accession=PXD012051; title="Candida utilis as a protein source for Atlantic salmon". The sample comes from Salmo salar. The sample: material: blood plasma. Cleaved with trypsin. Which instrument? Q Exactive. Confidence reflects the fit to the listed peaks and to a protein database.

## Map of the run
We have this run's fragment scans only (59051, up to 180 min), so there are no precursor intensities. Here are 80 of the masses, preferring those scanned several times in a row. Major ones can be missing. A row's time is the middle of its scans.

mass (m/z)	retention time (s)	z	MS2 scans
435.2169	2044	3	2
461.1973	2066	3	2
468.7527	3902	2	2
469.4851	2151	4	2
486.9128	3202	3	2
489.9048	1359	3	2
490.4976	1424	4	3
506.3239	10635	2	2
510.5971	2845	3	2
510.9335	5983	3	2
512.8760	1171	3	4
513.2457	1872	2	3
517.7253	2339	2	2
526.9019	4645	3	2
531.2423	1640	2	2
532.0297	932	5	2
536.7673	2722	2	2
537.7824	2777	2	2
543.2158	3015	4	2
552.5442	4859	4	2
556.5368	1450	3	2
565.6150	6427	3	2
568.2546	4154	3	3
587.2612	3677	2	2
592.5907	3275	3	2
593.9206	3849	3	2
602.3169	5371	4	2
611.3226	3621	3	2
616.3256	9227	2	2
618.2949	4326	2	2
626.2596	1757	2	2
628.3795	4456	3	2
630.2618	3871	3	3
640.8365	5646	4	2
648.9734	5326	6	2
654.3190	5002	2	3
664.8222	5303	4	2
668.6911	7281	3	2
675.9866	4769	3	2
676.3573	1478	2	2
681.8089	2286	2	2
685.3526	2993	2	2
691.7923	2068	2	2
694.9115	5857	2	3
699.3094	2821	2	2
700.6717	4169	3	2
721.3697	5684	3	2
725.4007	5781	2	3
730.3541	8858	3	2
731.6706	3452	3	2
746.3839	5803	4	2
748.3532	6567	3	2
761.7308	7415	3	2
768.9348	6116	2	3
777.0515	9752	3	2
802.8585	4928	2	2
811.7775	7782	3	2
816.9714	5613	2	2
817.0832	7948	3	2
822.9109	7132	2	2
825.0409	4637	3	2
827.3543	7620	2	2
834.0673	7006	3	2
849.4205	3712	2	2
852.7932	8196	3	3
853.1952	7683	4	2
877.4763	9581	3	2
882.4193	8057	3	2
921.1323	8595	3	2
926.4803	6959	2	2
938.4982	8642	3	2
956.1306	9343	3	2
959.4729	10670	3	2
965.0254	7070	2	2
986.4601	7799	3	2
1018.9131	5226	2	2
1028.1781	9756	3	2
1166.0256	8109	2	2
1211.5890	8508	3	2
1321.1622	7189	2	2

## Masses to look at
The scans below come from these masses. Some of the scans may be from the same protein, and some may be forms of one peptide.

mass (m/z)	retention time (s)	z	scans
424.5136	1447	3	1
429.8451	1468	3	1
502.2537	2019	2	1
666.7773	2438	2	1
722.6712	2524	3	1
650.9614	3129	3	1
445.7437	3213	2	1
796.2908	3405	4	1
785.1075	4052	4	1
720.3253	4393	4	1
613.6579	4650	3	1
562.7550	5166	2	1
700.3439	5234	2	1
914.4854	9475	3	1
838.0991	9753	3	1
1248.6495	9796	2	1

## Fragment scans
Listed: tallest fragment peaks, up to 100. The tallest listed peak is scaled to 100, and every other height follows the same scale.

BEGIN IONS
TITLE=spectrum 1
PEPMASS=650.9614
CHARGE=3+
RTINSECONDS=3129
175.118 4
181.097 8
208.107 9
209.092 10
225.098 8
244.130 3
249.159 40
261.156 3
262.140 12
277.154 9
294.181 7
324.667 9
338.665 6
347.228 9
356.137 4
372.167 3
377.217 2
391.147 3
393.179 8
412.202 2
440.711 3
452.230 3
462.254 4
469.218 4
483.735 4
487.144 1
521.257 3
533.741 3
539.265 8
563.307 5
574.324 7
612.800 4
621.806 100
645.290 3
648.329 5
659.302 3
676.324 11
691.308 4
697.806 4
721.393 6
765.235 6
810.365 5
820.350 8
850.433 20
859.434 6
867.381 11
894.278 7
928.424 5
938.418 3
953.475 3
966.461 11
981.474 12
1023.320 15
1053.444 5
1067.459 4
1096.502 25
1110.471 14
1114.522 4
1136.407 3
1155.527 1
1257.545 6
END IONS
Interpretation: QPIMSHFGGEGC[Carbamidomethyl]STDSIK
Certainty: almost certain
Assignments: 208.107 = b2-H2O, 209.092 = b2-NH3, 338.665 = b6-H2O^2, 347.228 = y3, 356.137 = internal MSH, 372.167 = internal SHF, 391.147 = internal STDS, 412.202 = b7-H2O^2, 440.711 = b8-H2O^2, 452.230 = b4-H2O, 462.254 = y4, 469.218 = b9-H2O^2, 533.741 = b10-H2O^2, 539.265 = b5-H2O, 563.307 = y5, 645.290 = parent-NH3^3, 676.324 = b6-H2O, 697.806 = y13^2, 810.365 = y7, 867.381 = y8, 938.418 = b9-NH3, 1053.444 = y10, 1067.459 = b10-NH3, 1110.471 = y11, 1257.545 = y12

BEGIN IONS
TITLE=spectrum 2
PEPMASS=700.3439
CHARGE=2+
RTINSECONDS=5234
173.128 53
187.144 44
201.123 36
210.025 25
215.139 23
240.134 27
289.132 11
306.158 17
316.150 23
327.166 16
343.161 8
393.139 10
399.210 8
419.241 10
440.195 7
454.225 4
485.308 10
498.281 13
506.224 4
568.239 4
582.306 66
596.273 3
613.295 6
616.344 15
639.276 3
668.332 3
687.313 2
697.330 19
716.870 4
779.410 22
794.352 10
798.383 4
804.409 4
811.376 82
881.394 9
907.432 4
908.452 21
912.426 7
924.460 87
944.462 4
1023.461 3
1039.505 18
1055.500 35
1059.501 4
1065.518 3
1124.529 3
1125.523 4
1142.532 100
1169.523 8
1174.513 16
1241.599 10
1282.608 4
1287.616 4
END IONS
Interpretation: ASVSMINDYIMR
Certainty: highly likely
Assignments: 240.134 = b3-H2O, 289.132 = y2-NH3, 306.158 = y2, 327.166 = b4-H2O, 343.161 = internal IND, 393.139 = internal NDY, 419.241 = y3, 454.225 = y7-NH3^2, 506.224 = internal INDY, 582.306 = y4, 697.330 = y5, 794.352 = y6-NH3, 811.376 = y6, 907.432 = y7-NH3, 924.460 = y7, 1055.500 = y8, 1124.529 = y9-H2O, 1125.523 = y9-H2O 13C, 1142.532 = y9, 1241.599 = y10

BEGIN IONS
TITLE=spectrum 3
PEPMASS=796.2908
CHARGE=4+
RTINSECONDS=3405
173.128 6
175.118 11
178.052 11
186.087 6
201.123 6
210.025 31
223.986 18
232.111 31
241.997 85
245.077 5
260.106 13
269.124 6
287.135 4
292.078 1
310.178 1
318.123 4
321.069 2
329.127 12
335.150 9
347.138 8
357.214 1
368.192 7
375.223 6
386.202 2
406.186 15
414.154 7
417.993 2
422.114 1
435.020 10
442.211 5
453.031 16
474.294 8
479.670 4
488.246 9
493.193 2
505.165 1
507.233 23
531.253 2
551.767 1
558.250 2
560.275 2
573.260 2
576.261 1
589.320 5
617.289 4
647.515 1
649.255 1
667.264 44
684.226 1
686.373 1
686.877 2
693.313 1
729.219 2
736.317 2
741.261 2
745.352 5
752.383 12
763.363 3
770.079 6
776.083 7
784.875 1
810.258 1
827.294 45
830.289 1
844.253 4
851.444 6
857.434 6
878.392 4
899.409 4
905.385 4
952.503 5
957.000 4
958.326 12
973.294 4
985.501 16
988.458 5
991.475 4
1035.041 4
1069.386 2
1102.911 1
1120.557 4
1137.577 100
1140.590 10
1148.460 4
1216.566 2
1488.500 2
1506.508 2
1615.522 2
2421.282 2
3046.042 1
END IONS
Interpretation: C[Carbamidomethyl]VSLEQTC[Carbamidomethyl]DGVDHC[Carbamidomethyl]GDGSDEMC[Carbamidomethyl]C[Carbamidomethyl]TAC[Carbamidomethyl]R as its M+3 isotope
Certainty: highly likely
Assignments: 175.118 = y1, 232.111 = a2, 260.106 = b2, 318.123 = y2-NH3, 329.127 = b3-H2O, 335.150 = y2, 347.138 = b3, 406.186 = y3, 414.154 = y6^2, 422.114 = internal C[Carbamidomethyl]C[Carbamidomethyl]T, 442.211 = b4-H2O, 479.670 = y7^2, 507.233 = y4, 649.255 = y5-H2O, 667.264 = y5, 810.258 = y6-NH3, 827.294 = y6, 958.326 = y7

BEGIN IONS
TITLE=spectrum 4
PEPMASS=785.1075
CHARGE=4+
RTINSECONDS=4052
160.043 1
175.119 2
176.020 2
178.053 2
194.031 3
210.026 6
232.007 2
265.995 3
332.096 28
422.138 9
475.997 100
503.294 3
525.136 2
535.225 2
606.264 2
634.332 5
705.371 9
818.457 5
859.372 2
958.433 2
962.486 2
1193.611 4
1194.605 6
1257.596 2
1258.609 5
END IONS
Interpretation: no confident match

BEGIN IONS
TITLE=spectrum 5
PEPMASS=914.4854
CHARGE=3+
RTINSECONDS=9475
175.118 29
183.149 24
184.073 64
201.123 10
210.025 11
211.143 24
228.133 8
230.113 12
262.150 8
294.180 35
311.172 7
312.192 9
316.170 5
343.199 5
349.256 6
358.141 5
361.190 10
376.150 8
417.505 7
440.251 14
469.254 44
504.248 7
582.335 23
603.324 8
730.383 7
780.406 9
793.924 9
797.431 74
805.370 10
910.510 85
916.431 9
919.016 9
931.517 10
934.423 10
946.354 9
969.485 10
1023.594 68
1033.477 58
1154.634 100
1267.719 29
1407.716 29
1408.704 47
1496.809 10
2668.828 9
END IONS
Interpretation: VKEM[Oxidation]VSDLDPLTQLMLINTIFFR as its M+2 isotope
Certainty: highly likely
Assignments: 175.118 = y1, 211.143 = b2-NH3, 228.133 = internal IN, 230.113 = internal TQ, 294.180 = internal PLT-H2O, 312.192 = internal PLT, 358.141 = internal EM[Oxidation]V-H2O, 376.150 = internal EM[Oxidation]V, 440.251 = b4-CH4SO, 469.254 = y3, 504.248 = b4, 582.335 = y4, 603.324 = b5, 780.406 = y6-NH3, 797.431 = y6, 805.370 = b7, 910.510 = y7, 969.485 = b9-CH4SO, 1023.594 = y8, 1033.477 = b9, 1154.634 = y9, 1267.719 = y10, 1496.809 = y12

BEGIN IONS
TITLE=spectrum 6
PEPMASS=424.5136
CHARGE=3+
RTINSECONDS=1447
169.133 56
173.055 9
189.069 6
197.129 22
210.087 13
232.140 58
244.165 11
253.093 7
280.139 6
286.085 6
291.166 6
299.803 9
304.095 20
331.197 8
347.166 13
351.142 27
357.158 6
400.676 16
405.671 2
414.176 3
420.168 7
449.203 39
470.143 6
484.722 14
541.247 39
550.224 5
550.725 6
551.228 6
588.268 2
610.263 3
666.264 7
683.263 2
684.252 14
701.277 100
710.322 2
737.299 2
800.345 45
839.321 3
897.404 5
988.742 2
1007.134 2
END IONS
Interpretation: DGMAPVC[Carbamidomethyl]GHDGR
Certainty: almost certain
Assignments: 169.133 = internal PV-CO, 173.055 = b2, 189.069 = internal GM, 197.129 = internal PV, 232.140 = y2, 253.093 = internal HD, 286.085 = b3-H2O, 304.095 = b3, 347.166 = y3, 351.142 = y6^2, 357.158 = internal PVC[Carbamidomethyl], 400.676 = y7^2, 449.203 = y8^2, 470.143 = internal C[Carbamidomethyl]GHD, 484.722 = y9^2, 541.247 = y5, 666.264 = internal PVC[Carbamidomethyl]GHD, 683.263 = y6-H2O, 684.252 = y6-NH3, 701.277 = y6, 800.345 = y7, 897.404 = y8

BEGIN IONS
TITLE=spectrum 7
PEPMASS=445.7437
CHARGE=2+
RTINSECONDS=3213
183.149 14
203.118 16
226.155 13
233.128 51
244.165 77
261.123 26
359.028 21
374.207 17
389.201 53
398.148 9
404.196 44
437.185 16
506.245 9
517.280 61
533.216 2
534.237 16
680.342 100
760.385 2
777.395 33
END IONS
Interpretation: LPYLC[Carbamidomethyl]PK
Certainty: almost certain
Assignments: 183.149 = a2, 226.155 = y2-H2O, 233.128 = internal PY-CO, 244.165 = y2, 261.123 = internal PY, 374.207 = b3, 389.201 = y6^2, 404.196 = y3, 437.185 = internal YLC[Carbamidomethyl], 517.280 = y4, 534.237 = internal PYLC[Carbamidomethyl], 680.342 = y5, 777.395 = y6

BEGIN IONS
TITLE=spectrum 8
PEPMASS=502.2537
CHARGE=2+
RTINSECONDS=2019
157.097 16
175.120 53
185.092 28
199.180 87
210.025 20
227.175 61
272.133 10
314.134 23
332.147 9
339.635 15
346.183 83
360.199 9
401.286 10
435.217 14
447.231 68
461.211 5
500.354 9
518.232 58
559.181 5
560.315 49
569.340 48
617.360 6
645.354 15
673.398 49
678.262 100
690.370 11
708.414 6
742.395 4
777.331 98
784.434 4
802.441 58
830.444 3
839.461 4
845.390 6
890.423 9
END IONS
Interpretation: LLVC[Carbamidomethyl]GDGGGR
Certainty: almost certain
Assignments: 175.120 = y1, 199.180 = a2, 227.175 = b2, 272.133 = y3-NH3, 339.635 = y7^2, 346.183 = y4, 461.211 = y5, 518.232 = y6, 678.262 = y7, 777.331 = y8, 890.423 = y9

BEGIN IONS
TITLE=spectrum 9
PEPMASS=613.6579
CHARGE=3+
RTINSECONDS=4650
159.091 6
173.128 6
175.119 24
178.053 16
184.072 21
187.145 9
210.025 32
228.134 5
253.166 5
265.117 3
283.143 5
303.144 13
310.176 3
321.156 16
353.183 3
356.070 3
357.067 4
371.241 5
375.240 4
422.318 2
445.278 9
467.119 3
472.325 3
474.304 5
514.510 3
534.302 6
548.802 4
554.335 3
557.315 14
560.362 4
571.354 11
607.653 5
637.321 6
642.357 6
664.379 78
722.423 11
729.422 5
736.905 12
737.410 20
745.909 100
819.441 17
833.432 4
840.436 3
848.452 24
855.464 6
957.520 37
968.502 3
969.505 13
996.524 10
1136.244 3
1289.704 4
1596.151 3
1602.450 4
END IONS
Interpretation: GSGFYTIRPMASPSLVR
Certainty: almost certain
Assignments: 175.119 = y1, 184.072 = b3-H2O, 265.117 = internal YT, 371.241 = internal TIR, 474.304 = y4, 534.302 = internal YTIR, 548.802 = y10-NH3^2, 554.335 = y5-NH3, 557.315 = y10^2, 571.354 = y5, 607.653 = parent-H2O^3, 664.379 = y12^2, 729.422 = y7, 736.905 = y13-H2O^2, 737.410 = y13-NH3^2, 745.909 = y13^2, 819.441 = y14^2, 957.520 = y9

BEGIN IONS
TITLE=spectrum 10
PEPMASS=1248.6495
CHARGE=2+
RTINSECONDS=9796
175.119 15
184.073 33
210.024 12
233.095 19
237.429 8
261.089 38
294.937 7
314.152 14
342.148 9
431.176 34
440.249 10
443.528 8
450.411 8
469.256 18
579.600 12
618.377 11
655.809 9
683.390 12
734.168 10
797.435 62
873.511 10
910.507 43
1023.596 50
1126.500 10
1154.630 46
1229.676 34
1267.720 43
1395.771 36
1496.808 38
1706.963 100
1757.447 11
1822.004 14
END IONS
Interpretation: EMVSDLDPLTQLMLINTIFFR
Certainty: almost certain
Assignments: 175.119 = y1, 233.095 = a2, 261.089 = b2, 342.148 = b3-H2O, 431.176 = internal SDLD, 440.249 = internal PLTQ, 469.256 = y3, 683.390 = y5, 797.435 = y6, 910.507 = y7, 1023.596 = y8, 1154.630 = y9, 1267.720 = y10, 1395.771 = y11, 1496.808 = y12, 1706.963 = y14, 1822.004 = y15

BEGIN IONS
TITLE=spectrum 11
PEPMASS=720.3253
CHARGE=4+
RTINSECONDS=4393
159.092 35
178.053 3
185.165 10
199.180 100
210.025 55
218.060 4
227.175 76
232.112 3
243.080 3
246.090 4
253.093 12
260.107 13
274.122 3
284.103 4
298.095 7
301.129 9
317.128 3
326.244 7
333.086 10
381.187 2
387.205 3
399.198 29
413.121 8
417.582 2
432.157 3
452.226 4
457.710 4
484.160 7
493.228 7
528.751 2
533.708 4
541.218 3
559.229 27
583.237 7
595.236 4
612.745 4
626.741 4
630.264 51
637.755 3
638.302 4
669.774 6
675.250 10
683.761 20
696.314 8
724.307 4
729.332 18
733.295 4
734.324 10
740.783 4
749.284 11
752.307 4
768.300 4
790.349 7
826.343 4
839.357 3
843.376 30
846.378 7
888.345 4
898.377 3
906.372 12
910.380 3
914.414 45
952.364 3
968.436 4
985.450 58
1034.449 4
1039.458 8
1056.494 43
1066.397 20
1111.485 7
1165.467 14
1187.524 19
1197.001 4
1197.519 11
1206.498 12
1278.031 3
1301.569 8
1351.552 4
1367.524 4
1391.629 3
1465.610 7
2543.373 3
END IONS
Interpretation: LLVC[Carbamidomethyl]GDGGGREYNWNMAAANVAC[Carbamidomethyl]HDK
Certainty: almost certain
Assignments: 159.092 = immonium W, 199.180 = a2, 218.060 = internal C[Carbamidomethyl]G, 227.175 = b2, 232.112 = internal VC[Carbamidomethyl]-CO, 246.090 = internal NM, 253.093 = internal HD, 260.107 = internal VC[Carbamidomethyl], 274.122 = internal MAA, 298.095 = internal C[Carbamidomethyl]H, 301.129 = internal NW, 317.128 = internal VC[Carbamidomethyl]G, 326.244 = b3, 333.086 = internal C[Carbamidomethyl]GD, 381.187 = y3-H2O, 399.198 = y3, 413.121 = internal C[Carbamidomethyl]HD, 432.157 = internal VC[Carbamidomethyl]GD, 457.710 = y8^2, 484.160 = internal AC[Carbamidomethyl]HD, 493.228 = y9^2, 528.751 = y10^2, 541.218 = y4-H2O, 559.229 = y4, 630.264 = y5, 696.314 = b13^2, 729.332 = y6, 826.343 = y7-NH3, 843.376 = y7, 846.378 = b15^2, 914.414 = y8, 985.450 = y9, 1039.458 = y10-NH3, 1056.494 = y10, 1187.524 = y11, 1197.001 = y22^2, 1301.569 = y12, 1391.629 = b13

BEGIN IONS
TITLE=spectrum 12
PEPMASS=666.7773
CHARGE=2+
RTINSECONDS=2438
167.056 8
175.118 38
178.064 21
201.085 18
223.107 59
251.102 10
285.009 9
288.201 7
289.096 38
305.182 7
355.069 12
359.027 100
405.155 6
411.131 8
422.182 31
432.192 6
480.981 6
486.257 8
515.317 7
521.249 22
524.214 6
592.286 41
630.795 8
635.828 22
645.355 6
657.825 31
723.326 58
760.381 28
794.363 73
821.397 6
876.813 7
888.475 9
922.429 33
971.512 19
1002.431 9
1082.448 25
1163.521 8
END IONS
Interpretation: SYC[Carbamidomethyl]QAMAVSC[Carbamidomethyl]R
Certainty: almost certain
Assignments: 175.118 = y1, 223.107 = a2, 251.102 = b2, 289.096 = internal C[Carbamidomethyl]Q, 405.155 = y3-NH3, 411.131 = b3, 422.182 = y3, 521.249 = y4, 592.286 = y5, 723.326 = y6, 794.363 = y7, 922.429 = y8, 1082.448 = y9

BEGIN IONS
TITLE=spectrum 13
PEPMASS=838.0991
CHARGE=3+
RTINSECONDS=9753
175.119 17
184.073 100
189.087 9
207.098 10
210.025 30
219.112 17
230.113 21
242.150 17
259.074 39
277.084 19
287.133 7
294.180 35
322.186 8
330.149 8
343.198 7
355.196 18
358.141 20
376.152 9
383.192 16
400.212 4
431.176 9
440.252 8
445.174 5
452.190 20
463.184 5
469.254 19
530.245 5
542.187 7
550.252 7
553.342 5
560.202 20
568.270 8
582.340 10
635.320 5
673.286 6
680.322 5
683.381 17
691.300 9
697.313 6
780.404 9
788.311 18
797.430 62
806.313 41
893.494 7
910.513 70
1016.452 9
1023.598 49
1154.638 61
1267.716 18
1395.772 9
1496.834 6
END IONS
Against scan 10, this peptide measures about 15.99 Da heavier. Shared peaks include that scan's y5, y6, y7, y8, y9, y10, y11 and y12. Shifted by that mass: that scan's b2 to 277.084.
Interpretation: EM[Oxidation]VSDLDPLTQLMLINTIFFR
Certainty: almost certain
Assignments: 175.119 = y1, 230.113 = internal TQ, 242.150 = internal QL, 259.074 = b2-H2O, 277.084 = b2, 322.186 = y2, 343.198 = internal LTQ, 358.141 = b3-H2O, 376.152 = b3, 431.176 = internal SDLD, 440.252 = internal PLTQ, 445.174 = b4-H2O, 463.184 = b4, 469.254 = y3, 560.202 = b5-H2O, 582.340 = y4, 673.286 = b6-H2O, 683.381 = y5, 691.300 = b6, 780.404 = y6-NH3, 788.311 = b7-H2O, 797.430 = y6, 806.313 = b7, 893.494 = y7-NH3, 910.513 = y7, 1016.452 = b9, 1023.598 = y8, 1154.638 = y9, 1267.716 = y10, 1395.772 = y11, 1496.834 = y12

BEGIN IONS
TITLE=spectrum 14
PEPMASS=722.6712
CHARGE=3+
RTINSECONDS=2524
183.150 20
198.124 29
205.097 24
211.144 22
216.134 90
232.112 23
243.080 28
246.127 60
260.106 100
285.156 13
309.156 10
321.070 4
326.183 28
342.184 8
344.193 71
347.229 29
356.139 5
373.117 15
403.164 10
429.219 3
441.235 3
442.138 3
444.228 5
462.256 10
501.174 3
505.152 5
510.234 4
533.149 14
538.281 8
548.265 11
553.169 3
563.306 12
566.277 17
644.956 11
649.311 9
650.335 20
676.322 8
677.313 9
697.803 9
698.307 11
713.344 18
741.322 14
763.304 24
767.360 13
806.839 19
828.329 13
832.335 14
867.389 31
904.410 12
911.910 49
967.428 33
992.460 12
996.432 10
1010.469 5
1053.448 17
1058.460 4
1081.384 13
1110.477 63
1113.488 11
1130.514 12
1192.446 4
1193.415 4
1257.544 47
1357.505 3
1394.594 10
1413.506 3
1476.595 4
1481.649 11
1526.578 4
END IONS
Compared with scan 1, the neutral mass is about 215.13 Da heavier. Shared peaks include scan 1's y3, y4, y5, y8, y10, y11, y12 and y13^2.
Interpretation: SKQPIMSHFGGEGC[Carbamidomethyl]STDSIK
Certainty: almost certain
Assignments: 183.150 = internal PI-CO, 198.124 = b2-H2O, 205.097 = internal FG, 211.144 = internal PI, 216.134 = b2, 326.183 = b3-H2O, 342.184 = internal PIM, 344.193 = b3, 347.229 = y3, 356.139 = internal MSH, 429.219 = internal PIMS, 462.256 = y4, 563.306 = y5, 566.277 = internal PIMSH, 650.335 = y6, 697.803 = y13^2, 698.307 = y13^2 13C, 713.344 = internal PIMSHF, 741.322 = y14^2, 806.839 = y15^2, 867.389 = y8, 911.910 = y17^2, 967.428 = y18-NH3^2, 996.432 = y9, 1053.448 = y10, 1110.477 = y11, 1257.544 = y12, 1394.594 = y13, 1481.649 = y14

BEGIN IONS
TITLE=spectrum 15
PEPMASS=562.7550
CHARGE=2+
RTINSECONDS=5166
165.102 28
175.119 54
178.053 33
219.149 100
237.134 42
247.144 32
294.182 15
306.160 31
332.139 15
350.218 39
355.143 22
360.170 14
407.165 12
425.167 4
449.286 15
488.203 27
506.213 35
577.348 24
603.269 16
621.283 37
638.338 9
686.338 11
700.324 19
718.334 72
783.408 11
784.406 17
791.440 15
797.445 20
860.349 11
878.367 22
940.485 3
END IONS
Interpretation: VFC[Carbamidomethyl]PPW[Dioxidation]MR
Certainty: more likely than not
Not ruled out: VFC[Carbamidomethyl]PPWM[Dioxidation]R [less likely]
Positional isomers that this scan does not fully resolve.
Assignments (first sequence): 175.119 = y1, 219.149 = a2, 247.144 = b2, 306.160 = y2, 355.143 = internal C[Carbamidomethyl]PP, 603.269 = y4-H2O, 621.283 = y4, 718.334 = y5, 878.367 = y6

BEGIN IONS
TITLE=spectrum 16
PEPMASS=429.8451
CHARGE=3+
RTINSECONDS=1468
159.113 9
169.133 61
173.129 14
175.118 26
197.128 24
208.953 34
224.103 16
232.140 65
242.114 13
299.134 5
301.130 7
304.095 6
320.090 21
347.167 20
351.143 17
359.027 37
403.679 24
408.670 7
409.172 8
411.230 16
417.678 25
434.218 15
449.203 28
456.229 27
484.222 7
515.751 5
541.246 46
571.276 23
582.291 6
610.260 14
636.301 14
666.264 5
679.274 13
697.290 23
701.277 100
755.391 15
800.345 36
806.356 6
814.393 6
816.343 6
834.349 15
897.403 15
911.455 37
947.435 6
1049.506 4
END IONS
Compared with scan 6, the neutral mass is about 15.99 Da heavier. Recurring here: scan 6's y2, y3, y5, y6, y6^2, y7, y8 and y8^2. Moved by the same mass: scan 6's b3 to 320.090.
Interpretation: DGM[Oxidation]APVC[Carbamidomethyl]GHDGR
Certainty: almost certain
Assignments: 169.133 = internal PV-CO, 175.118 = y1, 197.128 = internal PV, 232.140 = y2, 320.090 = b3, 347.167 = y3, 351.143 = y6^2, 449.203 = y8^2, 484.222 = y4, 541.246 = y5, 666.264 = internal PVC[Carbamidomethyl]GHD, 701.277 = y6, 800.345 = y7, 897.403 = y8

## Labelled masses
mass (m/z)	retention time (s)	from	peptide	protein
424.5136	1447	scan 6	DGMAPVC[Carbamidomethyl]GHDGR	cfi
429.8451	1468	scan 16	DGM[Oxidation]APVC[Carbamidomethyl]GHDGR	cfi
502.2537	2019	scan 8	LLVC[Carbamidomethyl]GDGGGR	cfi
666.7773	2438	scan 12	SYC[Carbamidomethyl]QAMAVSC[Carbamidomethyl]R	cfi
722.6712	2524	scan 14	SKQPIMSHFGGEGC[Carbamidomethyl]STDSIK	cfi
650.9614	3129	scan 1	QPIMSHFGGEGC[Carbamidomethyl]STDSIK	cfi
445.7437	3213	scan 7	LPYLC[Carbamidomethyl]PK	cfi
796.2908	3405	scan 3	C[Carbamidomethyl]VSLEQTC[Carbamidomethyl]DGVDHC[Carbamidomethyl]GDGSDEMC[Carbamidomethyl]C[Carbamidomethyl]TAC[Carbamidomethyl]R as its M+3 isotope	cfi
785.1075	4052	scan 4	no label	-
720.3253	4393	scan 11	LLVC[Carbamidomethyl]GDGGGREYNWNMAAANVAC[Carbamidomethyl]HDK	cfi
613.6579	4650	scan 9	GSGFYTIRPMASPSLVR	fgl1
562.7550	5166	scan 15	VFC[Carbamidomethyl]PPW[Dioxidation]MR (site uncertain)	cfi
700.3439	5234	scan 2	ASVSMINDYIMR	Protein Z-dependent protease inhibitor isoform X1 (A0A1S3QUH2)
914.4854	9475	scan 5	VKEM[Oxidation]VSDLDPLTQLMLINTIFFR as its M+2 isotope	Protein Z-dependent protease inhibitor isoform X1 (A0A1S3QUH2)
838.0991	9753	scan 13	EM[Oxidation]VSDLDPLTQLMLINTIFFR	Protein Z-dependent protease inhibitor isoform X1 (A0A1S3QUH2)
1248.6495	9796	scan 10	EMVSDLDPLTQLMLINTIFFR	Protein Z-dependent protease inhibitor isoform X1 (A0A1S3QUH2)

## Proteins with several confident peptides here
- Scans 1, 3, 6, 7, 8, 11, 12, 14, 15 and 16: 9 peptides of LOW QUALITY PROTEIN: complement factor I (cfi, A0ABM3EF61). These scans cover residues 123-130, 140-158, 162-192, 221-246 and 323-349 of its 687 residues.
- Scans 2, 5, 10 and 13: 3 peptides of Protein Z-dependent protease inhibitor isoform X1 (LOC106596263, A0A1S3QUH2). These scans cover residues 159-170 and 176-198 of its 405 residues.